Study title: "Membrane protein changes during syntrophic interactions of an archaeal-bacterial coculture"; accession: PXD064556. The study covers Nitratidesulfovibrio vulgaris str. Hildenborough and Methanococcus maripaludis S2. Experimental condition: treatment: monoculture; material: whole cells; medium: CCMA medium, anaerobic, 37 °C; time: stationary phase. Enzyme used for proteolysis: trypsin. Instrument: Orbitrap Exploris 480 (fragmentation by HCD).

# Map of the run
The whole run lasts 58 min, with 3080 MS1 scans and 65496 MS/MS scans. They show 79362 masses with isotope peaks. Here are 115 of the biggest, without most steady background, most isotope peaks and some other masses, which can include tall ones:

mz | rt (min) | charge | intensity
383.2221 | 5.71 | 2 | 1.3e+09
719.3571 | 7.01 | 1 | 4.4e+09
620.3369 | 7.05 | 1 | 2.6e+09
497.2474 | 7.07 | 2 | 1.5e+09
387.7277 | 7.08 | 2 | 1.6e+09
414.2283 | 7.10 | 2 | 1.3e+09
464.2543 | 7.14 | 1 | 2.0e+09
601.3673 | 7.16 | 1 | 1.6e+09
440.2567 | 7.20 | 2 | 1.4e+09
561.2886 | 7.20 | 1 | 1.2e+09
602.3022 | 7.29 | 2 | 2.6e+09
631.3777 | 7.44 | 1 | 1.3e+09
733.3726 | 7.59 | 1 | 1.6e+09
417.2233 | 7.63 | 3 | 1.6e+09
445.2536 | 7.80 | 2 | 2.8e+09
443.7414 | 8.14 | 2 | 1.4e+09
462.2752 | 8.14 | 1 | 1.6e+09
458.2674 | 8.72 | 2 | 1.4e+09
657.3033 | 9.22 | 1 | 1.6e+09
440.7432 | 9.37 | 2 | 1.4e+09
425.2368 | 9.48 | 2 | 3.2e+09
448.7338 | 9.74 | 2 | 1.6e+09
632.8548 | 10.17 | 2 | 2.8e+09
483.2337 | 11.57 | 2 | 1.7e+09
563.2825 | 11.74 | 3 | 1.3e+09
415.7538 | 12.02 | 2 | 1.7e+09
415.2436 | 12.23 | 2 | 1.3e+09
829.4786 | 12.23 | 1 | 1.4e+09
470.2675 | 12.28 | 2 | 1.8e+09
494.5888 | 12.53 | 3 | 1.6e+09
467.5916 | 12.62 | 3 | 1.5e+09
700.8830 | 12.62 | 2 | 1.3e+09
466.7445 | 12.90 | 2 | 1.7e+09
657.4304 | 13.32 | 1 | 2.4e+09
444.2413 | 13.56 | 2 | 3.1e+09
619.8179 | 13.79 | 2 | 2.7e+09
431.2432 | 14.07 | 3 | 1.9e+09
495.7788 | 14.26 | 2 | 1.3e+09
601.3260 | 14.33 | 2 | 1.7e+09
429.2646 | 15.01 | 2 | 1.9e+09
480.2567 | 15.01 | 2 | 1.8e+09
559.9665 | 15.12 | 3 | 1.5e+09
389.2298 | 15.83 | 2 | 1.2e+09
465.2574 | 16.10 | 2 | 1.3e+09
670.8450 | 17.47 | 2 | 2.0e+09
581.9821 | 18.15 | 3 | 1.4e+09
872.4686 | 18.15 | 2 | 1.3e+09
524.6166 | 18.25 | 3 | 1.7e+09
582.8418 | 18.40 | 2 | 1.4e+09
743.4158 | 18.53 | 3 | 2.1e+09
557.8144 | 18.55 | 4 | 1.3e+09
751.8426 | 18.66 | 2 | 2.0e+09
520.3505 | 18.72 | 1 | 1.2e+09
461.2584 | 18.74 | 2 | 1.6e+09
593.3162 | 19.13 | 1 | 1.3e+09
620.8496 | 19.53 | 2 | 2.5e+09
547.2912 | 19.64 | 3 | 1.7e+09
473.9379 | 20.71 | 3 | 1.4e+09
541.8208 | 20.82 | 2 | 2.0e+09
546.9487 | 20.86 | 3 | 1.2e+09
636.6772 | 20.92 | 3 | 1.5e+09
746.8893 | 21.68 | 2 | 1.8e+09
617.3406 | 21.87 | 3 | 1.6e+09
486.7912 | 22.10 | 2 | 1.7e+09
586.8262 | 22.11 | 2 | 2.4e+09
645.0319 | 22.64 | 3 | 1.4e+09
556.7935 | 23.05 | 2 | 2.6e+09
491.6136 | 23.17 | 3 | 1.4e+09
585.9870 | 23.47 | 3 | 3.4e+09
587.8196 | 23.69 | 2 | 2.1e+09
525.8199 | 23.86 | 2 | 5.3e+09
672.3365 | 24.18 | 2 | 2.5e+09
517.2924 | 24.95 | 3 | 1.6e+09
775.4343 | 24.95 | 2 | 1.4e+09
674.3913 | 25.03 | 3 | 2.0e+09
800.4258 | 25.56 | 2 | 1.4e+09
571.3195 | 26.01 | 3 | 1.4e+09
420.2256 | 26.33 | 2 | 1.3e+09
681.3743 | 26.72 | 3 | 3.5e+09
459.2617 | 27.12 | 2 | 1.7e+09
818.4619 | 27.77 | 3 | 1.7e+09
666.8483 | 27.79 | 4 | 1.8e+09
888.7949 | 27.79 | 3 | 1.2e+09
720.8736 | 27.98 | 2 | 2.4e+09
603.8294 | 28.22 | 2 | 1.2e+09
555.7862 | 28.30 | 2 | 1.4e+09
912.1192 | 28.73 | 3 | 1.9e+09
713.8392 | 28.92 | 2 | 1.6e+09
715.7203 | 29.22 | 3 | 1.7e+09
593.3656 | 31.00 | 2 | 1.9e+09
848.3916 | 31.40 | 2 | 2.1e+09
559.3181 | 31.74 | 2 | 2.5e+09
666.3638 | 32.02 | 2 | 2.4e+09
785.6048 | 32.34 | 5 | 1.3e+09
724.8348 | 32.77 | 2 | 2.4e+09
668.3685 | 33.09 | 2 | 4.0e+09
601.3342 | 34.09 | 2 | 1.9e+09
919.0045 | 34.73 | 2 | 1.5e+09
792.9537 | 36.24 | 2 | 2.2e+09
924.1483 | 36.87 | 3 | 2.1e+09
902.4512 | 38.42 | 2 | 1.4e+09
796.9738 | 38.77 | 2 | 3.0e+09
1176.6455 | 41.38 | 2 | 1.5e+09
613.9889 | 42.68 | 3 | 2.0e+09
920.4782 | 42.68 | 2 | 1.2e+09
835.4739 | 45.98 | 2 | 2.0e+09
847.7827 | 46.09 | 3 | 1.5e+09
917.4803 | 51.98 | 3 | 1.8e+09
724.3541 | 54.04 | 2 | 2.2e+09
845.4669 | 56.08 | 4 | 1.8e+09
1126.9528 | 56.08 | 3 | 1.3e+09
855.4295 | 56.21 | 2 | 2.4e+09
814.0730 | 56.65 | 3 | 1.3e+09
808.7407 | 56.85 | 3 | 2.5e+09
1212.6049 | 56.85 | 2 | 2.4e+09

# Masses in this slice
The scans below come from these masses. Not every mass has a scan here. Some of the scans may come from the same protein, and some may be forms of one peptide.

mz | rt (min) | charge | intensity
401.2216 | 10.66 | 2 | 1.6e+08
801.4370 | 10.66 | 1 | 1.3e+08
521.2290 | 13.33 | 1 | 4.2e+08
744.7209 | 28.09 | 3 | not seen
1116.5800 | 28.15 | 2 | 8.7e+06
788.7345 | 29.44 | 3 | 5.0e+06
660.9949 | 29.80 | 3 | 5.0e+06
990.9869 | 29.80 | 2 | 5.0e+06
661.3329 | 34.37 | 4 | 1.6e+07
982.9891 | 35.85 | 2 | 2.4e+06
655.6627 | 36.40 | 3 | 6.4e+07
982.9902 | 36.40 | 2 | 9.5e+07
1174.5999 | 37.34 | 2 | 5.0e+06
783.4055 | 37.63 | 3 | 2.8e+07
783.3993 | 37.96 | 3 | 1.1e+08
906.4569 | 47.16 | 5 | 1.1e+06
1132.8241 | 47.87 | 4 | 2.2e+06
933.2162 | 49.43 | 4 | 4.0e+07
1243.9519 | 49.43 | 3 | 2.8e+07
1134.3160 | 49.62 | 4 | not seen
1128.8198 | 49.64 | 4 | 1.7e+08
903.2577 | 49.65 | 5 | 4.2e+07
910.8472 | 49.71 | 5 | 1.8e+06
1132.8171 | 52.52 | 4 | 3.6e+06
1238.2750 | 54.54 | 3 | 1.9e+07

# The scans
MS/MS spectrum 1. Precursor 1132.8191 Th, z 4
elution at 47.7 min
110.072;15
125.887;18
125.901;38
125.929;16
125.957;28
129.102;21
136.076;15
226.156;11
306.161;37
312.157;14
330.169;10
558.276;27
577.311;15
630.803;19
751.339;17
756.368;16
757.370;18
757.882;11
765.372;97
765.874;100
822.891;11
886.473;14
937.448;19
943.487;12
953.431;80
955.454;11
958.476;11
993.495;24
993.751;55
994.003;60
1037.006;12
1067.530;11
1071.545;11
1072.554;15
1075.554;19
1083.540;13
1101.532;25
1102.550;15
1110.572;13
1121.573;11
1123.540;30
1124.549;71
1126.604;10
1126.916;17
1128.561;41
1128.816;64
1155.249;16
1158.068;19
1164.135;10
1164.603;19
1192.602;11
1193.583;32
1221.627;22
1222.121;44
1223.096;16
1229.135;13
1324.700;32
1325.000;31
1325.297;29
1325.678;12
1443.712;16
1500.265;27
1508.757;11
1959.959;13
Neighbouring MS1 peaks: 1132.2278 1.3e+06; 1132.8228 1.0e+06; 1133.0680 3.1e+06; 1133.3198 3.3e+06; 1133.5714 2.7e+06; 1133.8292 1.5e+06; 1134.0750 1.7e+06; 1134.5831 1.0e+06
Identified fragments: [(110.072, "immonium H"), (136.076, "immonium Y"), (312.157, "b3-H2O"), (330.169, "b3"), (558.276, "b5"), (577.311, "internal PATHGI"), (630.803, "y10++"), (756.368, "y13-H2O++"), (757.882, "b14++"), (765.372, "y13++"), (765.874, "y13++ M+1"), (822.891, "y14++"), (937.448, "b17++"), (953.431, "y7"), (993.495, "y17++"), (1037.006, "y18++"), (1101.532, "y19++"), (1110.572, "b10"), (1123.540, "y9"), (1128.561, "precursor-NH3++++"), (1128.816, "precursor-NH3++++ M+1"), (1158.068, "y20++"), (1192.602, "b33+++"), (1222.121, "y21++"), (1500.265, "b27++")]
Shortlist:
#1 VTELDPKQQAGYLADEDVLKIESVLEDPATHGIPSWM[+15.9949]FNR [very likely]

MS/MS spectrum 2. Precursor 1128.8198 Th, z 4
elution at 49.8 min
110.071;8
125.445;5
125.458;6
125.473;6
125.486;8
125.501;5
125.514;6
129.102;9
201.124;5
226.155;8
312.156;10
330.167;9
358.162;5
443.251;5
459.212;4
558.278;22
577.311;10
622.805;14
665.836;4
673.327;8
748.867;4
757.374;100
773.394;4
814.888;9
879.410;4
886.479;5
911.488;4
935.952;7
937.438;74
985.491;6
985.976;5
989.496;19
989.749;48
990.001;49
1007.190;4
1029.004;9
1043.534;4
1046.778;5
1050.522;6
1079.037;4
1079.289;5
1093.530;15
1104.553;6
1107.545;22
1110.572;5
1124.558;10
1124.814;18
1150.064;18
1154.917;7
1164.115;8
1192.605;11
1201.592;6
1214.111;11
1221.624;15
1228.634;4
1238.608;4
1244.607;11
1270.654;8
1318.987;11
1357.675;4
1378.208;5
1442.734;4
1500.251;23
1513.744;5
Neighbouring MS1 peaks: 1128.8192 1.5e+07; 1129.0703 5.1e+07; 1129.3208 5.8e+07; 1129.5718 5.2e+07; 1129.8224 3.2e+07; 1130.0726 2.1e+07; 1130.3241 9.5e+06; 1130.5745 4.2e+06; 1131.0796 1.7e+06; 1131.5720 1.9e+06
Against scan 1, this peptide measures about 16.00 Da lighter. The peaks in common include scan 1's b3, b5, b10, b27++ and b33+++. Moved by the same mass, divided by the ion's charge: that scan's y7 to 937.438, y9 to 1107.545, y10++ to 622.805, y13++ to 757.374, y14++ to 814.888.
Identified fragments: [(110.071, "immonium H"), (201.124, "b2"), (226.155, "internal PK"), (312.156, "b3-H2O"), (330.167, "b3"), (358.162, "internal ELD"), (443.251, "b4"), (459.212, "internal TELD"), (558.278, "b5"), (577.311, "internal PATHGI"), (622.805, "y10++"), (665.836, "b12++"), (673.327, "y11++"), (748.867, "y13-NH3++"), (757.374, "y13++"), (814.888, "y14++"), (879.410, "y15++"), (911.488, "b8"), (935.952, "y16++"), (937.438, "y7"), (985.491, "y17++"), (1029.004, "y18++"), (1043.534, "b19++"), (1050.522, "y8"), (1093.530, "y19++"), (1107.545, "y9"), (1110.572, "b10"), (1124.558, "precursor-NH3++++"), (1124.814, "precursor-NH3++++ M+1"), (1150.064, "y20++"), (1154.917, "b32+++"), (1164.115, "b21++"), (1192.605, "b33+++"), (1214.111, "y21++"), (1228.634, "b22++"), (1244.607, "y10"), (1270.654, "y22++"), (1318.987, "y35+++"), (1442.734, "b26++"), (1500.251, "b27++"), (1513.744, "y13")]
Shortlist:
#1 VTELDPKQQAGYLADEDVLKIESVLEDPATHGIPSWMFNR [near certain]

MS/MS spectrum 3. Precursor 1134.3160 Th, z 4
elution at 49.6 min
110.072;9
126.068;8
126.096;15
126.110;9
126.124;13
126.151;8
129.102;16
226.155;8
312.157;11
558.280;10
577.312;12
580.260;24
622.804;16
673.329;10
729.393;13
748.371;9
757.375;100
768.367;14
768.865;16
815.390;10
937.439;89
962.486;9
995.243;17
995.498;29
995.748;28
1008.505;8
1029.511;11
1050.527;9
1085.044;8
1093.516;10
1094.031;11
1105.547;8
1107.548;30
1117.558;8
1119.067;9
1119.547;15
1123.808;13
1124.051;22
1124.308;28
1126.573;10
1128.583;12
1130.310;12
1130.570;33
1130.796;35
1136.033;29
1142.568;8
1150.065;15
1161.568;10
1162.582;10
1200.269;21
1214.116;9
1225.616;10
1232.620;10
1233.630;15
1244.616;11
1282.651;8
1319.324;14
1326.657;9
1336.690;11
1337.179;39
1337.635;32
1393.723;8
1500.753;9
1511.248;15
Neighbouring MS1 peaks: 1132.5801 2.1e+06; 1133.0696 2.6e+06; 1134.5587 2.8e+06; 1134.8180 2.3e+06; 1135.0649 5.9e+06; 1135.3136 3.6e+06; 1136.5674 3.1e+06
Identified fragments: [(110.072, "immonium H"), (312.157, "b3-H2O"), (558.280, "b5"), (577.312, "internal PATHGI"), (622.804, "y10++"), (673.329, "y11++"), (748.371, "y13-H2O++"), (757.375, "y13++"), (937.439, "y7"), (1050.527, "y8"), (1093.516, "y19++"), (1107.548, "y9"), (1150.065, "y20++"), (1214.116, "y21++"), (1244.616, "y10"), (1511.248, "b27++")]
Shortlist:
#1 VTELDPKQQAGYLADEDVLKIESVLEDPATHGIPSWMFNR + a sodium ion in place of a proton (+21.982 Da) (site open) [toss-up]

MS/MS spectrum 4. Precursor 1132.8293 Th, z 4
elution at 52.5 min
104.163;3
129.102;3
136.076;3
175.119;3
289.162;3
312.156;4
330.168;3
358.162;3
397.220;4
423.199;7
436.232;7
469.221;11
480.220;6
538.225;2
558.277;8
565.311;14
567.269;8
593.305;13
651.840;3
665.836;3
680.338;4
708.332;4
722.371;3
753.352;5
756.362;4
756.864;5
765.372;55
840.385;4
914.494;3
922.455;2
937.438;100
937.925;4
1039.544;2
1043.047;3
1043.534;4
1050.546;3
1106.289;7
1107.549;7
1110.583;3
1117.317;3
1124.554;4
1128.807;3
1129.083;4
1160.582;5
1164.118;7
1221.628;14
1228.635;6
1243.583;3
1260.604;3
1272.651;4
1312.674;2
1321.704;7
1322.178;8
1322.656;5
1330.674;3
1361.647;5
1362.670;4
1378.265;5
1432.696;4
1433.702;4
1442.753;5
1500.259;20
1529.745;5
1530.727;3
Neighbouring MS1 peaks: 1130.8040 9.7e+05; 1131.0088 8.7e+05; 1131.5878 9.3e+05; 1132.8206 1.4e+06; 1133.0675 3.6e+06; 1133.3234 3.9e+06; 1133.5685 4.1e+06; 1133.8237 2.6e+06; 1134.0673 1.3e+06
Same precursor as scan 1, but 5 min later. A modification may sit on another residue here, which would move the fragments between the two sites. The peaks in common include that scan's b3, b5, b10, b27++ and y13++.
Identified fragments: [(136.076, "immonium Y"), (175.119, "y1"), (289.162, "y2"), (312.156, "b3-H2O"), (330.168, "b3"), (358.162, "internal ELD"), (423.199, "internal PATH[+15.9949]"), (436.232, "y3"), (469.221, "y7++"), (480.220, "internal PATH[+15.9949]G"), (558.277, "b5"), (567.269, "y4"), (593.305, "internal PATH[+15.9949]GI"), (665.836, "b12++"), (708.332, "y12-NH3++"), (722.371, "b13++"), (753.352, "y5"), (756.362, "y13-H2O++"), (756.864, "y13-NH3++"), (765.372, "y13++"), (840.385, "y6"), (937.438, "y7"), (1039.544, "b9"), (1043.534, "b19++"), (1107.549, "y9"), (1110.583, "b10"), (1164.118, "b21++"), (1228.635, "b22++"), (1243.583, "y10-NH3"), (1260.604, "y10"), (1312.674, "b12-H2O"), (1321.704, "b24++"), (1330.674, "b12"), (1361.647, "y11"), (1362.670, "y36+++"), (1432.696, "y12"), (1433.702, "y12 M+1"), (1442.753, "b26++"), (1500.259, "b27++"), (1529.745, "y13")]
Shortlist:
#1 VTELDPKQQAGYLADEDVLKIESVLEDPATH[+15.9949]GIPSWMFNR [very likely]

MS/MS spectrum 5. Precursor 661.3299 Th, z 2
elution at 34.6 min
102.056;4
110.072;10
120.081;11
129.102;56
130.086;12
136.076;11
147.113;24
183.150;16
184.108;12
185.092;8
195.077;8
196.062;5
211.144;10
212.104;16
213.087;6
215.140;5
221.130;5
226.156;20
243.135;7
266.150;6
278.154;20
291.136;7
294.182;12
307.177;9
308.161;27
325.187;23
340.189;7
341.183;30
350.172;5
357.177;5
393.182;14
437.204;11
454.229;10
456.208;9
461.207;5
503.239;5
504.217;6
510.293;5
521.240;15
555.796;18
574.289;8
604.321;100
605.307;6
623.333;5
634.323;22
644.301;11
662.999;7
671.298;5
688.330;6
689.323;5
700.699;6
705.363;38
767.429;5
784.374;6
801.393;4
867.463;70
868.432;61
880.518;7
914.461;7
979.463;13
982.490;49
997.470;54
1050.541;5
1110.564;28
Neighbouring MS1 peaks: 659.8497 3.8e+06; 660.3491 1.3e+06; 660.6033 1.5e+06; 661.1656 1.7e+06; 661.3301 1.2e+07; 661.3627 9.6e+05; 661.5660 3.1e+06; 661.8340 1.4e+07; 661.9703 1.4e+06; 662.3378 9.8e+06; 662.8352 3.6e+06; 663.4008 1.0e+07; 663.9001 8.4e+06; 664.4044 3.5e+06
Identified fragments: [(102.056, "immonium E"), (129.102, "y1-H2O"), (130.086, "y1-NH3"), (136.076, "immonium Y"), (147.113, "y1"), (183.150, "internal PL-CO"), (184.108, "a2"), (195.077, "b2-NH3"), (211.144, "internal PL"), (212.104, "b2"), (215.140, "internal LE-CO"), (243.135, "internal LE"), (278.154, "y2"), (307.177, "b3-H2O"), (308.161, "b3-NH3"), (325.187, "b3"), (340.189, "internal PLE"), (357.177, "internal LQD"), (393.182, "y3"), (437.204, "b4-NH3"), (454.229, "b4"), (504.217, "y4-NH3"), (521.240, "y4"), (574.289, "internal PLEYA"), (634.323, "y5"), (671.298, "b6-NH3"), (688.330, "b6"), (705.363, "y6"), (868.432, "y7"), (979.463, "y8-H2O"), (997.470, "y8"), (1110.564, "y9")]
Shortlist:
#1 NPLEYALQDMK [near certain]

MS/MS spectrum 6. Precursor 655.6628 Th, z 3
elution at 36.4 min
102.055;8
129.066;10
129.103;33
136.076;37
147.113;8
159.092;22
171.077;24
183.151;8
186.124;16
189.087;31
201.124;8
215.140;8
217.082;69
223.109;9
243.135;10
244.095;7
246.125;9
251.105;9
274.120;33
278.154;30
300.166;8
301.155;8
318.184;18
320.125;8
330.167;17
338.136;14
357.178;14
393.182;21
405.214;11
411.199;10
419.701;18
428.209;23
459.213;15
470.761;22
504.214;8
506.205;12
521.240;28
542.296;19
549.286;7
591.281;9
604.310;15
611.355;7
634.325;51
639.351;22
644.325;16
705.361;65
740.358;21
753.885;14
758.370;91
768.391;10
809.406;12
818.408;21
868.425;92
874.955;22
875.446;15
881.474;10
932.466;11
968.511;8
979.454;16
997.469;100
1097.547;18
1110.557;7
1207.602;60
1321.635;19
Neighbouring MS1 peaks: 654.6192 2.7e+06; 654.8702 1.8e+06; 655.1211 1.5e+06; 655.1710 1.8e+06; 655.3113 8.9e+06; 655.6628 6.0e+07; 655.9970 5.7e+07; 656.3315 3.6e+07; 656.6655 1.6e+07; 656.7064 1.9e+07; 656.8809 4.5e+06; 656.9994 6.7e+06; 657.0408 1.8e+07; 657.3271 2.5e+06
Against scan 5, the neutral mass is about 643.32 Da heavier. The peaks in common include scan 5's y2, y3, y4, y5, y6, y7, y8 and y9. Moved by the same mass: scan 5's b3 to 968.511 (b9 here), b4 to 1097.547 (b10 here).
Identified fragments: [(102.055, "immonium E"), (129.103, "y1-H2O"), (136.076, "immonium Y"), (147.113, "y1"), (186.124, "internal GK"), (189.087, "a2"), (215.140, "internal LE-CO"), (217.082, "b2"), (243.135, "internal LE"), (244.095, "internal QD"), (278.154, "y2"), (300.166, "internal GKN"), (330.167, "b3"), (357.178, "internal LQD"), (393.182, "y3"), (419.701, "b8-NH3++"), (428.209, "b8++"), (459.213, "b4"), (504.214, "y4-NH3"), (521.240, "y4"), (549.286, "b10++"), (604.310, "y10++"), (634.325, "y5"), (644.325, "b6"), (705.361, "y6"), (740.358, "b7-H2O"), (753.885, "y13++"), (758.370, "b7"), (809.406, "y14-H2O++"), (818.408, "y14++"), (868.425, "y7"), (874.955, "y15++"), (932.466, "y16++"), (968.511, "b9"), (979.454, "y8-H2O"), (997.469, "y8"), (1097.547, "b10"), (1110.557, "y9"), (1207.602, "y10"), (1321.635, "y11")]
Shortlist:
#1 TDLEGKNPLEYALQDMK [near certain]

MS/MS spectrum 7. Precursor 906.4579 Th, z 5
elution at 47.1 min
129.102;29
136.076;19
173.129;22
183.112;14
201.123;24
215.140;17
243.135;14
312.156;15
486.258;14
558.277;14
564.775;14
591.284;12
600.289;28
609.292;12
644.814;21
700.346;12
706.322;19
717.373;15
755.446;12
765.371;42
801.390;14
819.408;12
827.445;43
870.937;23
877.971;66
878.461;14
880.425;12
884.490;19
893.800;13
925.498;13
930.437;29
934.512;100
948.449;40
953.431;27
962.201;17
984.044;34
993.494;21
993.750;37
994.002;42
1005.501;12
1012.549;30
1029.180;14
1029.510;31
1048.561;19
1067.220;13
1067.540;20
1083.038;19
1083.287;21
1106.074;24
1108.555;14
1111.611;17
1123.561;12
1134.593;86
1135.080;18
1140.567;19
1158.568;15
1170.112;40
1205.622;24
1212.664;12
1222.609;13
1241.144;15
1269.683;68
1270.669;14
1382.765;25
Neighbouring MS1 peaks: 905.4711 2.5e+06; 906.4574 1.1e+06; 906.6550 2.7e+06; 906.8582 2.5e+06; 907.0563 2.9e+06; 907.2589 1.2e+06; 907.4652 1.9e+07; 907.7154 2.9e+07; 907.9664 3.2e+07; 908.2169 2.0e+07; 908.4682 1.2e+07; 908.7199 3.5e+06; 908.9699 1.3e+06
Same neutral mass as scan 1, in a different charge state. The peaks in common include scan 1's b5, y7, y13++ and y17++.
Identified fragments: [(136.076, "immonium Y"), (173.129, "a2"), (183.112, "b2-H2O"), (201.123, "b2"), (312.156, "b3-H2O"), (558.277, "b5"), (765.371, "y13++"), (819.408, "b22+++"), (870.937, "b16-H2O++"), (953.431, "y7"), (993.494, "y17++"), (994.002, "y17++ M+1"), (1005.501, "y26+++"), (1029.180, "y27+++"), (1029.510, "y27+++ M+1")]
Shortlist:
#1 VTELDPKQQAGYLADEDVLKIESVLEDPATHGIPSWM[+15.9949]FNR [toss-up]

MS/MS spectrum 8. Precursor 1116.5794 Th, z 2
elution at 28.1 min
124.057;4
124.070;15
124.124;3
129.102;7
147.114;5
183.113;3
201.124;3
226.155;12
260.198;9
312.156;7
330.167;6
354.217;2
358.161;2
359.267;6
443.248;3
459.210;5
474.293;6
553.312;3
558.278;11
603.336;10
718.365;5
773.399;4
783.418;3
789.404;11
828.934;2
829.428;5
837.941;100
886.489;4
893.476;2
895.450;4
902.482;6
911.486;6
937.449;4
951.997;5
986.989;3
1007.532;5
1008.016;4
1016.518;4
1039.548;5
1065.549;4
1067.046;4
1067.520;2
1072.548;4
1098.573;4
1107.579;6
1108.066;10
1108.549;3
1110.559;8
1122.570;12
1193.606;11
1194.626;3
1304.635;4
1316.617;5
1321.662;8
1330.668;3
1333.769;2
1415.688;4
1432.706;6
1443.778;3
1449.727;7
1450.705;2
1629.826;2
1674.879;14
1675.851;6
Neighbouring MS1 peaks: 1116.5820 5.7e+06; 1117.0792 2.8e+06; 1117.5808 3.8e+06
Against scan 2, the neutral mass is about 2280.11 Da lighter. Shared peaks include that scan's b2, b3, b4, b5 and b8.
Identified fragments: [(129.102, "y1-H2O"), (147.114, "y1"), (183.113, "b2-H2O"), (201.124, "b2"), (226.155, "internal PK"), (260.198, "y2"), (312.156, "b3-H2O"), (330.167, "b3"), (354.217, "internal PKQ"), (358.161, "internal ELD"), (359.267, "y3"), (443.248, "b4"), (459.210, "internal TELD"), (474.293, "y4"), (553.312, "internal PKQQA"), (558.278, "b5"), (603.336, "y5"), (718.365, "y6"), (789.404, "y7"), (828.934, "y15-H2O++"), (829.428, "y15-NH3++"), (837.941, "y15++"), (893.476, "b8-H2O"), (895.450, "y16++"), (902.482, "y8"), (911.486, "b8"), (937.449, "b17++"), (951.997, "y17++"), (986.989, "b18++"), (1016.518, "y18++"), (1039.548, "b9"), (1065.549, "y9"), (1067.046, "y19++"), (1107.579, "precursor-H2O++"), (1108.066, "precursor-NH3++"), (1122.570, "y10"), (1193.606, "y11"), (1304.635, "y12-NH3"), (1321.662, "y12"), (1330.668, "b12"), (1432.706, "y13-NH3"), (1449.727, "y13"), (1629.826, "b15"), (1674.879, "y15")]
Shortlist:
#1 VTELDPKQQAGYLADEDVLK [near certain]

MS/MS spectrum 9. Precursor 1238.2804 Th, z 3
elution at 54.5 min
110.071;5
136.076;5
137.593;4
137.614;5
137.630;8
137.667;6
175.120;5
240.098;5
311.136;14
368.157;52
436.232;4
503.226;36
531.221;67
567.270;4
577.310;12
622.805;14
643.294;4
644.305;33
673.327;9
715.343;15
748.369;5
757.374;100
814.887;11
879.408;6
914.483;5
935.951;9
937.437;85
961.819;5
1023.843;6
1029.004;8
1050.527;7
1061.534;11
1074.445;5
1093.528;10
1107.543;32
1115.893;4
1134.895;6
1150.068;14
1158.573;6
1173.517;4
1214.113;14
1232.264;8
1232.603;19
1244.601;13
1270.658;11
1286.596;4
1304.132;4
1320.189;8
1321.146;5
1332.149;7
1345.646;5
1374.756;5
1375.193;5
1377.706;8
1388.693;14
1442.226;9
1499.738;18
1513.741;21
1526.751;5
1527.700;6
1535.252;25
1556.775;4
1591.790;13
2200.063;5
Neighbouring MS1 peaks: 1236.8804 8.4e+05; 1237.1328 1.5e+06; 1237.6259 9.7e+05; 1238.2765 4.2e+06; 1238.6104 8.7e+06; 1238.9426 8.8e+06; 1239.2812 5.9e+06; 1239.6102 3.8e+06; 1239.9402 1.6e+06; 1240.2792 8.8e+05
Compared with scan 2, the neutral mass is about 799.43 Da lighter. Recurring here: that scan's y14++, y15++, y16++, y18++, y19++, y20++, y21++ and y22++. Moved by the same mass: scan 2's b10 to 311.136 (b3 here).
Identified fragments: [(110.071, "immonium H"), (136.076, "immonium Y"), (175.120, "y1"), (240.098, "b2"), (311.136, "b3"), (368.157, "b4"), (436.232, "y3"), (503.226, "a5"), (531.221, "b5"), (567.270, "y4"), (577.310, "internal PATHGI"), (622.805, "y10++"), (644.305, "b6"), (673.327, "y11++"), (715.343, "b7"), (748.369, "y13-H2O++"), (757.374, "y13++"), (814.887, "y14++"), (879.408, "y15++"), (935.951, "y16++"), (937.437, "y7"), (1029.004, "y18++"), (1050.527, "y8"), (1074.445, "b10"), (1093.528, "y19++"), (1107.543, "y9"), (1134.895, "y30+++"), (1150.068, "y20++"), (1158.573, "y31+++"), (1173.517, "b11"), (1214.113, "y21++"), (1232.264, "precursor-H2O+++"), (1232.603, "precursor-NH3+++"), (1244.601, "y10"), (1270.658, "y22++"), (1286.596, "b12"), (1320.189, "y23++"), (1332.149, "b25++"), (1345.646, "y11"), (1377.706, "y24++"), (1388.693, "b26++"), (1442.226, "y25++"), (1499.738, "y26++"), (1513.741, "y13"), (1526.751, "y27-NH3++"), (1535.252, "y27++"), (1591.790, "y28++"), (2200.063, "b20")]
Shortlist:
#1 [-17.0265]-QQAGYLADEDVLKIESVLEDPATHGIPSWMFNR [near certain]

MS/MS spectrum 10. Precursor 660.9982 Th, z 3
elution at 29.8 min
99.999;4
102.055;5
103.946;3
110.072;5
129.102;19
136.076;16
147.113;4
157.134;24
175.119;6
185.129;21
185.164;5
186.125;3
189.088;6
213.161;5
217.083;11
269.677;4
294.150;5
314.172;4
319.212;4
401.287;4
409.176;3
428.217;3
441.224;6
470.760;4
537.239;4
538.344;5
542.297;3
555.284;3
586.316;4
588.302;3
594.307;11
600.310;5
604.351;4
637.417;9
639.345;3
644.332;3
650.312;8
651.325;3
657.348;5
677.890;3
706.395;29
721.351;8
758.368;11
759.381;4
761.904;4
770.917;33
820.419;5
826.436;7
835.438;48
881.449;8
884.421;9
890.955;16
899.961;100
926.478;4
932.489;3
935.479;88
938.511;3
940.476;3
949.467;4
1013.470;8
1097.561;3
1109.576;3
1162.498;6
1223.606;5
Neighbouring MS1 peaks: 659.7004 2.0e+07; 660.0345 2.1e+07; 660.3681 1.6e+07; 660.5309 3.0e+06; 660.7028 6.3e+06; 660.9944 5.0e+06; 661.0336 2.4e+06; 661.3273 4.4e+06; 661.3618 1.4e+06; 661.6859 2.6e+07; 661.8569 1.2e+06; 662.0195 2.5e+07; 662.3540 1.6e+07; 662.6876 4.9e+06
Against scan 6, the neutral mass is about 16.01 Da heavier. Recurring here: scan 6's b2, b6, b7, b8++, b10 and y1. Shifted by that mass: that scan's y4 to 537.239, y6 to 721.351, y7 to 884.421, y8 to 1013.470, y10 to 1223.606.
Identified fragments: [(102.055, "immonium E"), (129.102, "y1-H2O"), (136.076, "immonium Y"), (147.113, "y1"), (189.088, "a2"), (217.083, "b2"), (294.150, "y2"), (409.176, "y3"), (428.217, "b8++"), (537.239, "y4"), (644.332, "b6"), (650.312, "y5"), (721.351, "y6"), (758.368, "b7"), (820.419, "y7-CH4SO"), (884.421, "y7"), (940.476, "y16++"), (949.467, "y8-CH4SO"), (1013.470, "y8"), (1097.561, "b10"), (1223.606, "y10")]
Shortlist:
#1 TDLEGKNPLEYALQDM[+15.9949]K [very likely]
Likely also present: LAEEEGFRLGEDVHLLR/3 at m/z 661.69, with y1 175.119, b2 185.129, b3 314.172, y3 401.287, y5 637.417, y8 938.511

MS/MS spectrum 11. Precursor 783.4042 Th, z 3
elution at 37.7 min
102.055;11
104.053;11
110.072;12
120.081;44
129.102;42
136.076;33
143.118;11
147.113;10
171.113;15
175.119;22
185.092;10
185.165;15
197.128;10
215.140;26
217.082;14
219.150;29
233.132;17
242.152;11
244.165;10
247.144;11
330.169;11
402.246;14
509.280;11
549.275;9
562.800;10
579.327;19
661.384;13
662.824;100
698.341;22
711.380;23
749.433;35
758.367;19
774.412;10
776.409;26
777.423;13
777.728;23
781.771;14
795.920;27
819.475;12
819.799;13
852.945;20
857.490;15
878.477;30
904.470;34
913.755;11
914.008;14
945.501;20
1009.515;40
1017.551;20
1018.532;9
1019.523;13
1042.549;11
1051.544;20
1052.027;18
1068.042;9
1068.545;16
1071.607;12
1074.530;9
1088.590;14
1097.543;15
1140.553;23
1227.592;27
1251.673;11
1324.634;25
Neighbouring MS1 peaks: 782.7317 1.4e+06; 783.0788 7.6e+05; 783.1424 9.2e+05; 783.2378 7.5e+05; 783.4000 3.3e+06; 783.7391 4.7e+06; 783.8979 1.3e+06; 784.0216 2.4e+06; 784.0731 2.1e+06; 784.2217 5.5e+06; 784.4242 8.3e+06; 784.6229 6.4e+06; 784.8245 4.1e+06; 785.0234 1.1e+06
Relative to scan 6, the neutral mass is about 383.22 Da heavier. Recurring here: that scan's b2, b3, b7, b10 and b10++. Shifted by that mass: scan 6's y2 to 661.384 (y6 here), y3 to 776.409 (y7 here), y4 to 904.470 (y8 here), y5 to 1017.551 (y9 here), y6 to 1088.590 (y10 here).
Identified fragments: [(102.055, "immonium E"), (104.053, "immonium M"), (136.076, "immonium Y"), (175.119, "y1"), (217.082, "b2"), (330.169, "b3"), (402.246, "y4"), (509.280, "y9++"), (549.275, "b10++"), (661.384, "y6"), (711.380, "y19+++"), (758.367, "b7"), (776.409, "y7"), (777.728, "precursor-NH3+++"), (795.920, "y14++"), (852.945, "y15++"), (904.470, "y8"), (945.501, "y17++"), (1017.551, "y9"), (1088.590, "y10"), (1097.543, "b10")]
Shortlist:
#1 TDLEGKNPLEYALQDMKGIGR [near certain]

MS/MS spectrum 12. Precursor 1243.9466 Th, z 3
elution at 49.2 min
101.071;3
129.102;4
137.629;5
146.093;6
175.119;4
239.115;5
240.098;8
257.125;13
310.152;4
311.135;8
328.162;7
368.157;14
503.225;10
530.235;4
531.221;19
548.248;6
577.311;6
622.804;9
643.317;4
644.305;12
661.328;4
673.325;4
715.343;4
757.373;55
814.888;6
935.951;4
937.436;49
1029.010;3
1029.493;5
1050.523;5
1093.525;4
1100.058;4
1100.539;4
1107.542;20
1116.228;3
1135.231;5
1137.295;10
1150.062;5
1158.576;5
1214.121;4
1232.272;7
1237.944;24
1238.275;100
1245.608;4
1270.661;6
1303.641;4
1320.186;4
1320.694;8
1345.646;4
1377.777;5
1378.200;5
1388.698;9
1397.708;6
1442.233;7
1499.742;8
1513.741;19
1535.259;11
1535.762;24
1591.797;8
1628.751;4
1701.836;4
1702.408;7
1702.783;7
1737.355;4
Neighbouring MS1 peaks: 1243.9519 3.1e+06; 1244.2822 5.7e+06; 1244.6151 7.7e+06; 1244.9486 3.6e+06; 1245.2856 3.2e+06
Against scan 9, this peptide measures about 17.00 Da heavier. The peaks in common include scan 9's y21++, y22++, y23++, y25++, y26++, y27++, y28++ and y31+++.
Identified fragments: [(101.071, "a1"), (175.119, "y1"), (239.115, "b2-H2O"), (240.098, "b2-NH3"), (257.125, "b2"), (310.152, "b3-H2O"), (311.135, "b3-NH3"), (328.162, "b3"), (368.157, "b4-NH3"), (530.235, "b5-H2O"), (531.221, "b5-NH3"), (548.248, "b5"), (577.311, "internal PATHGI"), (622.804, "y10++"), (643.317, "b6-H2O"), (644.305, "b6-NH3"), (661.328, "b6"), (673.325, "y11++"), (715.343, "b7-NH3"), (757.373, "y13++"), (814.888, "y14++"), (935.951, "y16++"), (937.436, "y7"), (1029.010, "y18++"), (1050.523, "y8"), (1093.525, "y19++"), (1100.058, "b20-H2O++"), (1100.539, "b20-NH3++"), (1107.542, "y9"), (1150.062, "y20++"), (1158.576, "y31+++"), (1214.121, "y21++"), (1237.944, "precursor-H2O+++"), (1238.275, "precursor-NH3+++"), (1270.661, "y22++"), (1320.186, "y23++"), (1320.694, "y23++ M+1"), (1345.646, "y11"), (1388.698, "b26-NH3++"), (1442.233, "y25++"), (1499.742, "y26++"), (1513.741, "y13"), (1535.259, "y27++"), (1535.762, "y27++ M+1"), (1591.797, "y28++"), (1628.751, "y14"), (1701.836, "y30++"), (1737.355, "y31++")]
Shortlist:
#1 QQAGYLADEDVLKIESVLEDPATHGIPSWMFNR [near certain]

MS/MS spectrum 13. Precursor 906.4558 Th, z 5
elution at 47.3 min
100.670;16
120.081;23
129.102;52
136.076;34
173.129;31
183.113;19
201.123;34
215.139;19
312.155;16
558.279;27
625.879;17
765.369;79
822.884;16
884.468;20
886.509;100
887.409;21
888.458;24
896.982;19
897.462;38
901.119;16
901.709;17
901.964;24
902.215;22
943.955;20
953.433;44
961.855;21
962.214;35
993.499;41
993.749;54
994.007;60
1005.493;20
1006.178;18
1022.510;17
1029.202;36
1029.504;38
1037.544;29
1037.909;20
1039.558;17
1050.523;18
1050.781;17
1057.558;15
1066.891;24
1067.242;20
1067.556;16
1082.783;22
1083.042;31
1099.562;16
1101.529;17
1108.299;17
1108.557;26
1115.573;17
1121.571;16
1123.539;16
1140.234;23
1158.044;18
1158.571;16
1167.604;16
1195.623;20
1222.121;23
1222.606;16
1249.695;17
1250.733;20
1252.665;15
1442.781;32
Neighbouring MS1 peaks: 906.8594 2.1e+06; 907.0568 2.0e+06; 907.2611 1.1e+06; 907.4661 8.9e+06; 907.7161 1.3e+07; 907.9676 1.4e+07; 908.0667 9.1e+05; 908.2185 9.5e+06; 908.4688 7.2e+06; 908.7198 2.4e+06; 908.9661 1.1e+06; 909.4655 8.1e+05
The same neutral mass as scan 1, at another charge and at about the same time. The peaks in common include scan 1's y7, y9, y13++, y14++, y17++, y19++, y20++ and y21++.
Identified fragments: [(120.081, "immonium F"), (136.076, "immonium Y"), (173.129, "a2"), (183.113, "b2-H2O"), (201.123, "b2"), (312.155, "b3-H2O"), (558.279, "b5"), (765.369, "y13++"), (822.884, "y14++"), (887.409, "y15++"), (943.955, "y16++"), (953.433, "y7"), (993.499, "y17++"), (994.007, "y17++ M+1"), (1005.493, "y26+++"), (1022.510, "b9-NH3"), (1039.558, "b9"), (1101.529, "y19++"), (1123.539, "y9"), (1140.234, "y30+++"), (1158.044, "y20++"), (1167.604, "b11"), (1222.121, "y21++")]
Shortlist:
#1 VTELDPKQQAGYLADEDVLKIESVLEDPATHGIPSWM[+15.9949]FNR [very likely]

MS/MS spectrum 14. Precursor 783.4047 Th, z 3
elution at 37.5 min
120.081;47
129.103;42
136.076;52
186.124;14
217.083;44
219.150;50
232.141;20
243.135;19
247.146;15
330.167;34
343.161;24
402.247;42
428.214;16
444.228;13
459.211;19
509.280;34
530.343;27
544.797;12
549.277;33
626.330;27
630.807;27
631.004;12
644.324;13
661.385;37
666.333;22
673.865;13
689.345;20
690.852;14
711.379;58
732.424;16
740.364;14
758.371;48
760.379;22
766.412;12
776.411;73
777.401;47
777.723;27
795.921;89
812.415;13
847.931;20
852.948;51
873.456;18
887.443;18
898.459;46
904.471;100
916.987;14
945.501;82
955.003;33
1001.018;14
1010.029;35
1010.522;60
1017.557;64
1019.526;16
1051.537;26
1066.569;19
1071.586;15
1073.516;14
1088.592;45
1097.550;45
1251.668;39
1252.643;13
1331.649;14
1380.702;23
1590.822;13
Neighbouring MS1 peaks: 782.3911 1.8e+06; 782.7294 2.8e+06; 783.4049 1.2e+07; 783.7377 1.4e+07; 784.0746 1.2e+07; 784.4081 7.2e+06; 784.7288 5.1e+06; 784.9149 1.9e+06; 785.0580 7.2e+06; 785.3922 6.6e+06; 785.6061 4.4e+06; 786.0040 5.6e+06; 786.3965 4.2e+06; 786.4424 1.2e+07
The same precursor as scan 11 and at about the same time. The peaks in common include that scan's y8, y9, y9++, y10, y14++, y15++, y17++ and y19+++.
Identified fragments: [(136.076, "immonium Y"), (186.124, "internal GK"), (217.083, "b2"), (232.141, "y2"), (243.135, "internal LE"), (330.167, "b3"), (402.247, "y4"), (428.214, "b8++"), (444.228, "y8-NH3++"), (459.211, "b4"), (509.280, "y9++"), (530.343, "y5"), (544.797, "y10++"), (549.277, "b10++"), (626.330, "y11++"), (630.807, "b11++"), (644.324, "b6"), (661.385, "y6"), (666.333, "b12++"), (690.852, "y12++"), (711.379, "y19+++"), (740.364, "b7-H2O"), (758.371, "b7"), (776.411, "y7"), (777.401, "precursor-H2O+++"), (777.723, "precursor-NH3+++"), (795.921, "y14++"), (852.948, "y15++"), (887.443, "y8-NH3"), (904.471, "y8"), (916.987, "y16++"), (945.501, "y17++"), (1001.018, "y18-H2O++"), (1010.029, "y18++"), (1010.522, "y18++ M+1"), (1017.557, "y9"), (1066.569, "y19++"), (1088.592, "y10"), (1097.550, "b10"), (1251.668, "y11"), (1331.649, "b12"), (1380.702, "y12"), (1590.822, "y14")]
Shortlist:
#1 TDLEGKNPLEYALQDMKGIGR [near certain]

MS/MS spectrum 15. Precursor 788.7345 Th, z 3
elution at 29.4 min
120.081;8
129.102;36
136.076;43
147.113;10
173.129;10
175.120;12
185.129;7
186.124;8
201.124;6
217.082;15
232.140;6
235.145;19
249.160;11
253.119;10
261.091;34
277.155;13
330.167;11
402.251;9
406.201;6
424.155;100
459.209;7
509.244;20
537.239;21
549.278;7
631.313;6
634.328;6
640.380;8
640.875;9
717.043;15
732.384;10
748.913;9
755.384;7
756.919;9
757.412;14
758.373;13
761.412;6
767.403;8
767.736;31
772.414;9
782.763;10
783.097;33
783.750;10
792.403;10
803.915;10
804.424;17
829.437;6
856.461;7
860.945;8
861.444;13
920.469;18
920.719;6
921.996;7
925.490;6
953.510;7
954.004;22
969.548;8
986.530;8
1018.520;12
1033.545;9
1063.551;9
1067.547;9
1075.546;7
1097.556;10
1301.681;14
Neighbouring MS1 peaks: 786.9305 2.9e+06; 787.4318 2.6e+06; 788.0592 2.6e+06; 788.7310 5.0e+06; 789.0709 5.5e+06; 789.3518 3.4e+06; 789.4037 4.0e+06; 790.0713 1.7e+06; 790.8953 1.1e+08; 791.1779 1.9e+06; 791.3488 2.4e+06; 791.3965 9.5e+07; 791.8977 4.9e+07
Relative to scan 14, the neutral mass is about 15.99 Da heavier. Shared peaks include that scan's b2, b3, b4, b7, b10, b10++, y2 and y4. Shifted by that mass, divided by the ion's charge: that scan's y7 to 792.403, y8 to 920.469, y9 to 1033.545, y11++ to 634.328, y14++ to 803.915.
Identified fragments: [(136.076, "immonium Y"), (175.120, "y1"), (217.082, "b2"), (232.140, "y2"), (330.167, "b3"), (402.251, "y4"), (406.201, "internal LEY"), (459.209, "b4"), (549.278, "b10++"), (634.328, "y11++"), (755.384, "y13++"), (758.373, "b7"), (767.403, "precursor-CH4SO+++"), (792.403, "y7"), (803.915, "y14++"), (856.461, "y8-CH4SO"), (860.945, "y15++"), (861.444, "y15++ M+1"), (920.469, "y8"), (953.510, "y17++"), (969.548, "y9-CH4SO"), (1033.545, "y9"), (1097.556, "b10")]
Shortlist:
#1 TDLEGKNPLEYALQDM[+15.9949]KGIGR [near certain]

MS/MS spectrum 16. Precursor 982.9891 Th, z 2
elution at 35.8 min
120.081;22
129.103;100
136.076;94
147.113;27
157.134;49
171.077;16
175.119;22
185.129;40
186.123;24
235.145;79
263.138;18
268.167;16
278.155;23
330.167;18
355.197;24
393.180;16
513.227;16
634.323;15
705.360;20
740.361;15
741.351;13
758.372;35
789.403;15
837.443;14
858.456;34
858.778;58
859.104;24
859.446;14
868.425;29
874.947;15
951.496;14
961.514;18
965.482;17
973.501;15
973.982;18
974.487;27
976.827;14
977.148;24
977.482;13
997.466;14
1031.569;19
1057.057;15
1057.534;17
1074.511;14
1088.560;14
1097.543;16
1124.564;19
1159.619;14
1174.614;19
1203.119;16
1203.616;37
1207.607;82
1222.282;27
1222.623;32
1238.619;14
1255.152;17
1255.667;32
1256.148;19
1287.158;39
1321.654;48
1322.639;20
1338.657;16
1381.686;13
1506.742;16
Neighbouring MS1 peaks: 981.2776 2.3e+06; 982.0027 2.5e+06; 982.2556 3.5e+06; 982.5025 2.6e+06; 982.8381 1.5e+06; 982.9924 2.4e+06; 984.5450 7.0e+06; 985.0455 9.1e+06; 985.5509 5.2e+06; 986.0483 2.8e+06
Same neutral mass as scan 6, at another charge. Shared peaks include scan 6's y3, y5, y6, y7, y8, y10, y11 and y15++.
Identified fragments: [(129.103, "y1-H2O"), (136.076, "immonium Y"), (147.113, "y1"), (278.155, "y2"), (330.167, "b3"), (393.180, "y3"), (634.323, "y5"), (705.360, "y6"), (740.361, "b7-H2O"), (741.351, "b7-NH3"), (758.372, "b7"), (868.425, "y7"), (874.947, "y15++"), (973.982, "precursor-H2O++"), (974.487, "precursor-NH3++"), (997.466, "y8"), (1097.543, "b10"), (1207.607, "y10"), (1321.654, "y11"), (1506.742, "y13")]
Shortlist:
#1 TDLEGKNPLEYALQDMK [near certain]

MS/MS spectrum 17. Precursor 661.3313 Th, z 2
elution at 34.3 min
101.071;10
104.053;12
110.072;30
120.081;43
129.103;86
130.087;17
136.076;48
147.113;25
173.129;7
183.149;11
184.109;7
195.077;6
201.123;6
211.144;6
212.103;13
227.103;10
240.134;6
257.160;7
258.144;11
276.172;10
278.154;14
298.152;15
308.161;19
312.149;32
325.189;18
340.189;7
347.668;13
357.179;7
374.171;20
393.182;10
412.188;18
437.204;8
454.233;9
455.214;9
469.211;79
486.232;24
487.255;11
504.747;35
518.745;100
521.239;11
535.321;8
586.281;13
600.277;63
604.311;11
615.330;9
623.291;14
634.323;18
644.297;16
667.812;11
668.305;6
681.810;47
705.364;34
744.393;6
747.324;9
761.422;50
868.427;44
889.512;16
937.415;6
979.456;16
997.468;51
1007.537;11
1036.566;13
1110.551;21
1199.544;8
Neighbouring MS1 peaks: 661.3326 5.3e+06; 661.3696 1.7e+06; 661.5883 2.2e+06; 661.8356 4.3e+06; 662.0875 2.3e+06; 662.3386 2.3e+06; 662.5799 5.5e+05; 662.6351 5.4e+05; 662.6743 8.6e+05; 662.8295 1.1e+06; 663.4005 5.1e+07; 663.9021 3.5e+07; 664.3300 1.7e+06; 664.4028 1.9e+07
Same precursor as scan 5 and at about the same time. The peaks in common include that scan's y2, y3, y4, y5, y6, y7, y8 and y9.
Identified fragments: [(101.071, "immonium Q"), (104.053, "immonium M"), (129.103, "y1-H2O"), (130.087, "y1-NH3"), (136.076, "immonium Y"), (147.113, "y1"), (184.109, "a2"), (195.077, "b2-NH3"), (212.103, "b2"), (278.154, "y2"), (308.161, "b3-NH3"), (325.189, "b3"), (340.189, "internal PLE"), (357.179, "internal LQD"), (393.182, "y3"), (437.204, "b4-NH3"), (454.233, "b4"), (521.239, "y4"), (604.311, "y10++"), (634.323, "y5"), (705.364, "y6"), (868.427, "y7"), (979.456, "y8-H2O"), (997.468, "y8"), (1110.551, "y9")]
Shortlist:
#1 NPLEYALQDMK [near certain]
Likely also present: RAEEHAENVYYMLFKPEFLQK/4 at m/z 661.34, with b4 486.232, b5 623.291, y6 761.422, y7 889.512, b8 937.415, b10 1199.544

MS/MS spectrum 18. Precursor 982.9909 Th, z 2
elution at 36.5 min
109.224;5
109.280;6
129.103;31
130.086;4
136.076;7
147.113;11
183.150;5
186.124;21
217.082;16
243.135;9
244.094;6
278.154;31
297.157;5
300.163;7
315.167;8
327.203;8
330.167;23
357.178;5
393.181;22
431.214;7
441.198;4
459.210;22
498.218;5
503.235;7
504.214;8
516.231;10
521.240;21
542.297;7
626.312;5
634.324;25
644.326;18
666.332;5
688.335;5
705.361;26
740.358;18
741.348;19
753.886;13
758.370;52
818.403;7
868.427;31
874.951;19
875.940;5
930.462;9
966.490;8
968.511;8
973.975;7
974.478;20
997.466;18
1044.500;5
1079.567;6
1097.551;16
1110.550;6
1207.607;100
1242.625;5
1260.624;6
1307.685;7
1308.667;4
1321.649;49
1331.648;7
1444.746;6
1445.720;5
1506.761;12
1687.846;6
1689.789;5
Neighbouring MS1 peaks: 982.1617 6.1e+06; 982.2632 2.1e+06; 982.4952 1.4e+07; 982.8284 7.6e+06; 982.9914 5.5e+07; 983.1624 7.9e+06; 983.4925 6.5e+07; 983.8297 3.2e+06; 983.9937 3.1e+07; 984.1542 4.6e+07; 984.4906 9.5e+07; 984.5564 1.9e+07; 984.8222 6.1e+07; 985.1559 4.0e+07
The same neutral mass as scan 6, in a different charge state and at about the same time. Recurring here: scan 6's y7, y8, y9, y10, y11, y13++, y14++ and y15++.
Identified fragments: [(129.103, "y1-H2O"), (130.086, "y1-NH3"), (136.076, "immonium Y"), (147.113, "y1"), (186.124, "internal GK"), (217.082, "b2"), (243.135, "internal LE"), (244.094, "internal QD"), (278.154, "y2"), (297.157, "internal EGK-H2O"), (315.167, "internal EGK"), (330.167, "b3"), (357.178, "internal LQD"), (393.181, "y3"), (431.214, "a4"), (441.198, "b4-H2O"), (459.210, "b4"), (498.218, "b5-H2O"), (503.235, "y4-H2O"), (504.214, "y4-NH3"), (516.231, "b5"), (521.240, "y4"), (626.312, "b6-H2O"), (634.324, "y5"), (644.326, "b6"), (666.332, "b12++"), (688.335, "y6-NH3"), (705.361, "y6"), (740.358, "b7-H2O"), (741.348, "b7-NH3"), (753.886, "y13++"), (758.370, "b7"), (818.403, "y14++"), (868.427, "y7"), (874.951, "y15++"), (968.511, "b9"), (973.975, "precursor-H2O++"), (974.478, "precursor-NH3++"), (997.466, "y8"), (1097.551, "b10"), (1110.550, "y9"), (1207.607, "y10"), (1260.624, "b11"), (1321.649, "y11"), (1331.648, "b12"), (1444.746, "b13"), (1506.761, "y13")]
Shortlist:
#1 TDLEGKNPLEYALQDMK [near certain]

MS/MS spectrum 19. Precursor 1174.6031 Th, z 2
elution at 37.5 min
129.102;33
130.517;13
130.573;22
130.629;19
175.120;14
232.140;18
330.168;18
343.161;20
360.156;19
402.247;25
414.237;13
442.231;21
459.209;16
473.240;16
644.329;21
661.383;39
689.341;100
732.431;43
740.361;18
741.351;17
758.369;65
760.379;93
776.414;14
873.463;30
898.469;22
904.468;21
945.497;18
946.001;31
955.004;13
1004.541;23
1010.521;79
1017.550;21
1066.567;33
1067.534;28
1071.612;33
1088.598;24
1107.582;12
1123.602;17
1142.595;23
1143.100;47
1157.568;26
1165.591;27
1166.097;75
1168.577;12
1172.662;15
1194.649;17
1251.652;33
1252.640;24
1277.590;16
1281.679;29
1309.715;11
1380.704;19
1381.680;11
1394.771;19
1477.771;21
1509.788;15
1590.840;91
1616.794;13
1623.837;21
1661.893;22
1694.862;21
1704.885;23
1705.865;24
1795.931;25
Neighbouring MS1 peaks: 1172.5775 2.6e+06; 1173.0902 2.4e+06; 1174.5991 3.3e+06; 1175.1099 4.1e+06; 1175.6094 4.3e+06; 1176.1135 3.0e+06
Same neutral mass as scan 14, at another charge and at about the same time. Shared peaks include scan 14's y8, y9, y10, y11, y12, y14, y17++ and y19++.
Identified fragments: [(175.120, "y1"), (232.140, "y2"), (330.168, "b3"), (402.247, "y4"), (459.209, "b4"), (644.329, "b6"), (661.383, "y6"), (740.361, "b7-H2O"), (741.351, "b7-NH3"), (758.369, "b7"), (776.414, "y7"), (904.468, "y8"), (945.497, "y17++"), (946.001, "y17++ M+1"), (1017.550, "y9"), (1066.567, "y19++"), (1088.598, "y10"), (1165.591, "precursor-H2O++"), (1166.097, "precursor-NH3++"), (1251.652, "y11"), (1380.704, "y12"), (1590.840, "y14"), (1704.885, "y15")]
Shortlist:
#1 TDLEGKNPLEYALQDMKGIGR [near certain]

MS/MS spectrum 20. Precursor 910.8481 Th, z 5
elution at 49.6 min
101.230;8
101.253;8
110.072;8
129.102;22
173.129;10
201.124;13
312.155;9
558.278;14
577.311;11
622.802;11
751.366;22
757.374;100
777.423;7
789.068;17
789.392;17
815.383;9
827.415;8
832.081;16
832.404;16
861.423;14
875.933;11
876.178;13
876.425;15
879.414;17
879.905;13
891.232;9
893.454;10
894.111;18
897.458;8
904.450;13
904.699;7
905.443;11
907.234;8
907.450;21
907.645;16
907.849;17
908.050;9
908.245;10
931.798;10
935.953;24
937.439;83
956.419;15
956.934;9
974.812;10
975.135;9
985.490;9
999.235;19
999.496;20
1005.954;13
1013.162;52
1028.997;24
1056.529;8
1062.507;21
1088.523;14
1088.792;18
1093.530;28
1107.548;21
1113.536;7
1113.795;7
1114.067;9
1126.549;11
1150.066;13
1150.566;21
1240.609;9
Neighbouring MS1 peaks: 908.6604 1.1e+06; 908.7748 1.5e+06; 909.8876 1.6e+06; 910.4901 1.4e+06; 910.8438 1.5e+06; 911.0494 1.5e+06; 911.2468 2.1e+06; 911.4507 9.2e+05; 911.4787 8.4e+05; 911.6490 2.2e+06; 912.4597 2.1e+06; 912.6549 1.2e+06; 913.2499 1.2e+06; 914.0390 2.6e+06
Identified fragments: [(110.072, "immonium H"), (173.129, "a2"), (201.124, "b2"), (312.155, "b3-H2O"), (558.278, "b5"), (577.311, "internal PATHGI"), (622.802, "y10++"), (751.366, "b20+++"), (757.374, "y13++"), (789.068, "b21+++"), (832.081, "b22+++"), (879.414, "y15++"), (894.111, "b24+++"), (907.234, "precursor-H2O^5"), (907.450, "precursor-NH3^5"), (907.645, "precursor-NH3^5 M+1"), (907.849, "precursor-NH3^5 M+2"), (908.050, "precursor-NH3^5 M+3"), (931.798, "b25+++"), (935.953, "y16++"), (937.439, "y7"), (956.419, "b17++"), (974.812, "b26+++"), (985.490, "y17++"), (1005.954, "b18++"), (1013.162, "b27+++"), (1028.997, "y18++"), (1062.507, "b19++"), (1093.530, "y19++"), (1107.548, "y9"), (1126.549, "b20++"), (1150.066, "y20++"), (1150.566, "b11-NH3")]
Shortlist:
#1 VTELDPKQQAGYLADEDVLKIESVLEDPATHGIPSWMFNR plus a potassium ion in place of a proton (+37.956 Da), site not determined [toss-up]

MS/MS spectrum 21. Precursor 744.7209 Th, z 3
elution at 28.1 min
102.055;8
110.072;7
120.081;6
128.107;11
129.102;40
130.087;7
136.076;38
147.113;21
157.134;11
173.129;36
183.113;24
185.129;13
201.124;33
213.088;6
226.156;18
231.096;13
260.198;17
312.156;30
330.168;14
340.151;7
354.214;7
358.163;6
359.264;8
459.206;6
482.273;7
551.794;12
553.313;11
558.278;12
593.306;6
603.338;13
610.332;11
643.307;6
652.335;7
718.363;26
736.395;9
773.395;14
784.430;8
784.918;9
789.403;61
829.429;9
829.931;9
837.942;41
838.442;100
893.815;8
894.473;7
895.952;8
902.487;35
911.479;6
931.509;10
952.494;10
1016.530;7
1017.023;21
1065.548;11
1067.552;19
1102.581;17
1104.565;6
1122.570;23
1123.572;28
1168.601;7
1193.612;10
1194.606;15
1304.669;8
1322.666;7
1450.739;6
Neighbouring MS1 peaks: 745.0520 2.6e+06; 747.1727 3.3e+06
Same neutral mass as scan 8, at another charge and at about the same time. Shared peaks include scan 8's y5, y6, y7, y8, y9, y10, y11 and y15++.
Identified fragments: [(102.055, "immonium E"), (129.102, "y1-H2O"), (130.087, "y1-NH3"), (136.076, "immonium Y"), (147.113, "y1"), (157.134, "internal LA-CO"), (173.129, "a2"), (183.113, "b2-H2O"), (185.129, "internal LA"), (201.124, "b2"), (213.088, "internal DP"), (226.156, "internal PK"), (231.096, "internal TE"), (260.198, "y2"), (312.156, "b3-H2O"), (330.168, "b3"), (340.151, "internal ELD-H2O"), (354.214, "internal PKQ"), (358.163, "internal ELD"), (359.264, "y3"), (482.273, "internal PKQQ"), (553.313, "internal PKQQA"), (558.278, "b5"), (603.338, "y5"), (610.332, "internal PKQQAG"), (652.335, "y12-H2O++"), (718.363, "y6"), (789.403, "y7"), (829.429, "y15-NH3++"), (829.931, "y15-NH3++ M+1"), (837.942, "y15++"), (902.487, "y8"), (911.479, "b8"), (1065.548, "y9"), (1104.565, "y10-H2O"), (1122.570, "y10"), (1123.572, "y10 M+1"), (1193.612, "y11")]
Shortlist:
#1 VTELDPKQQAGYLADEDVLK [near certain]

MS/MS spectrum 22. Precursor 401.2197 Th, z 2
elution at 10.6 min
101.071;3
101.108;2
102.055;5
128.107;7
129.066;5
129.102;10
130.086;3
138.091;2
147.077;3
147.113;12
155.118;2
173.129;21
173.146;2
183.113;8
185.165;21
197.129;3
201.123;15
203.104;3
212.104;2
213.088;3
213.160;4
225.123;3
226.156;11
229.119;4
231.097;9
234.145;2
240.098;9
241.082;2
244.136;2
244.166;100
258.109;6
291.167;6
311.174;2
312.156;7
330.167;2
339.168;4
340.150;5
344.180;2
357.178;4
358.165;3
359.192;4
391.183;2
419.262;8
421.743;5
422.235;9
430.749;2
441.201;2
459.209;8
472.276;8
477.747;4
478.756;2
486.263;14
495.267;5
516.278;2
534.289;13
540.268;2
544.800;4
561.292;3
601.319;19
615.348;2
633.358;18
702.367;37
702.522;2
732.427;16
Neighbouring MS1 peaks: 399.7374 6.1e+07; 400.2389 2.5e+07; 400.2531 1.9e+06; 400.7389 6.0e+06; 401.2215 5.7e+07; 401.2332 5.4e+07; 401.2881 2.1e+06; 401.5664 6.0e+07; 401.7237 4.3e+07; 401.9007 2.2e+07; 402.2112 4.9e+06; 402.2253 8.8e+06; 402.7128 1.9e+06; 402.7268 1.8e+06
Against scan 21, this peptide measures about 1430.72 Da lighter. The peaks in common include that scan's b2, b3 and y1.
Identified fragments: [(101.108, "immonium K"), (102.055, "immonium E"), (129.102, "y1-H2O"), (130.086, "y1-NH3"), (147.113, "y1"), (173.129, "a2"), (183.113, "b2-H2O"), (201.123, "b2"), (203.104, "internal TE-CO"), (213.088, "internal DP"), (226.156, "y2-H2O"), (229.119, "internal LD"), (231.097, "internal TE"), (244.166, "y2"), (312.156, "b3-H2O"), (330.167, "b3"), (344.180, "internal TEL"), (359.192, "y3"), (459.209, "internal TELD"), (472.276, "y4"), (540.268, "b5-H2O"), (601.319, "y5"), (702.367, "y6")]
Shortlist:
#1 VTELDPK [very likely]
Likely also present: LVEQVVDKGSK/3 at m/z 401.23, with b2 213.160, y2 234.145, y3 291.167, y4 419.262, y5 534.289, y6 633.358, y7 732.427

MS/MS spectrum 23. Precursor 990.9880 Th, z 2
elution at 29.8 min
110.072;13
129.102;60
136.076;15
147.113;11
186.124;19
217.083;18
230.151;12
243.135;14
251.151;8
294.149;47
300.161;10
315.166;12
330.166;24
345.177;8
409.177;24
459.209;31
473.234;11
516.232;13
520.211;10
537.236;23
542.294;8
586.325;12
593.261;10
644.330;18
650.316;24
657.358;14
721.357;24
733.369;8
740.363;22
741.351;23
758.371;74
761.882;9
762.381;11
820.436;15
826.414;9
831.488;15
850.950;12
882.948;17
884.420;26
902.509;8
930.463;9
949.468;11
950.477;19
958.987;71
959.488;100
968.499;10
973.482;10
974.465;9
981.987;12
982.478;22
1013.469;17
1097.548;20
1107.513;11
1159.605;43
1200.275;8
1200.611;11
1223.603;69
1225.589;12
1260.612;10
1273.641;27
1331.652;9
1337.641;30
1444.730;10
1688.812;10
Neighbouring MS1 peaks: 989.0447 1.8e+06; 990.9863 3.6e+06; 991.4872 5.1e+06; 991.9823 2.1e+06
The same neutral mass as scan 10, in a different charge state and at about the same time. Recurring here: scan 10's y2, y3, y4, y5, y6, y7, y8 and y10.
Identified fragments: [(129.102, "y1-H2O"), (136.076, "immonium Y"), (147.113, "y1"), (186.124, "internal GK"), (217.083, "b2"), (230.151, "y2-CH4SO"), (243.135, "internal LE"), (294.149, "y2"), (315.166, "internal EGK"), (330.166, "b3"), (345.177, "y3-CH4SO"), (409.177, "y3"), (459.209, "b4"), (473.234, "y4-CH4SO"), (516.232, "b5"), (520.211, "y4-NH3"), (537.236, "y4"), (586.325, "y5-CH4SO"), (644.330, "b6"), (650.316, "y5"), (657.358, "y6-CH4SO"), (721.357, "y6"), (733.369, "y12++"), (740.363, "b7-H2O"), (741.351, "b7-NH3"), (758.371, "b7"), (761.882, "y13++"), (762.381, "y13++ M+1"), (826.414, "y14++"), (850.950, "y15-CH4SO++"), (882.948, "y15++"), (884.420, "y7"), (949.468, "y8-CH4SO"), (958.987, "precursor-CH4SO++"), (959.488, "precursor-CH4SO++ M+1"), (968.499, "b9"), (981.987, "precursor-H2O++"), (982.478, "precursor-NH3++"), (1013.469, "y8"), (1097.548, "b10"), (1159.605, "y10-CH4SO"), (1223.603, "y10"), (1260.612, "b11"), (1273.641, "y11-CH4SO"), (1331.652, "b12"), (1337.641, "y11"), (1444.730, "b13")]
Shortlist:
#1 TDLEGKNPLEYALQDM[+15.9949]K [near certain]

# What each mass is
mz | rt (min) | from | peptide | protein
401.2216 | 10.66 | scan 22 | VTELDPK | rps13
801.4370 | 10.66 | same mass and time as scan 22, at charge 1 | VTELDPK | rps13
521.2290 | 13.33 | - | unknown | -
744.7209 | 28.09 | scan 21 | VTELDPKQQAGYLADEDVLK | rps13
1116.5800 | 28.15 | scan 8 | VTELDPKQQAGYLADEDVLK | rps13
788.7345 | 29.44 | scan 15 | TDLEGKNPLEYALQDM[+15.9949]KGIGR | rps13
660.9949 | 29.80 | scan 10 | TDLEGKNPLEYALQDM[+15.9949]K | rps13
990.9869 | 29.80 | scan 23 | TDLEGKNPLEYALQDM[+15.9949]K | rps13
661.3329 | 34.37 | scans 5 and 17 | NPLEYALQDMK | rps13
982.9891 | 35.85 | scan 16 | TDLEGKNPLEYALQDMK | rps13
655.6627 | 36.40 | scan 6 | TDLEGKNPLEYALQDMK | rps13
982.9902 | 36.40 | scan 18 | TDLEGKNPLEYALQDMK | rps13
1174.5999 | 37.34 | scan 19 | TDLEGKNPLEYALQDMKGIGR | rps13
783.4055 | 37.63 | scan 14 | TDLEGKNPLEYALQDMKGIGR | rps13
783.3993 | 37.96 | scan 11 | TDLEGKNPLEYALQDMKGIGR | rps13
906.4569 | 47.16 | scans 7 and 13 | VTELDPKQQAGYLADEDVLKIESVLEDPATHGIPSWM[+15.9949]FNR | rps13
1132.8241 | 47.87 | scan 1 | VTELDPKQQAGYLADEDVLKIESVLEDPATHGIPSWM[+15.9949]FNR | rps13
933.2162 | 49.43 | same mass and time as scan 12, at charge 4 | QQAGYLADEDVLKIESVLEDPATHGIPSWMFNR | rps13
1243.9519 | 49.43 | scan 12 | QQAGYLADEDVLKIESVLEDPATHGIPSWMFNR | rps13
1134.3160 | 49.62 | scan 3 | VTELDPKQQAGYLADEDVLKIESVLEDPATHGIPSWMFNR with a sodium ion in place of a proton (+21.982 Da); the site is not settled (only a guess) | rps13, if the peptide is right
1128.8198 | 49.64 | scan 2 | VTELDPKQQAGYLADEDVLKIESVLEDPATHGIPSWMFNR | rps13
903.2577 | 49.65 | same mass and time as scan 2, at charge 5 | VTELDPKQQAGYLADEDVLKIESVLEDPATHGIPSWMFNR | rps13
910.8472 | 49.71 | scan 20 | VTELDPKQQAGYLADEDVLKIESVLEDPATHGIPSWMFNR plus a potassium ion in place of a proton (+37.956 Da), site not determined (only a guess) | rps13, if the peptide is right
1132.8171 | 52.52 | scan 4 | VTELDPKQQAGYLADEDVLKIESVLEDPATH[+15.9949]GIPSWMFNR | rps13
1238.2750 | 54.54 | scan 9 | [-17.0265]-QQAGYLADEDVLKIESVLEDPATHGIPSWMFNR | rps13

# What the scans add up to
- Scans 1, 2, 4, 5, 6, 8, 9, 10, 11, 12, 13, 14, 15, 16, 17, 18, 19, 21, 22 and 23: 7 peptides of Small ribosomal subunit protein uS13 (rps13, Q6LXN1). These scans cover residues 15-35 and 44-83 of its 149 residues. Scans 3, 7 and 20 may belong here too.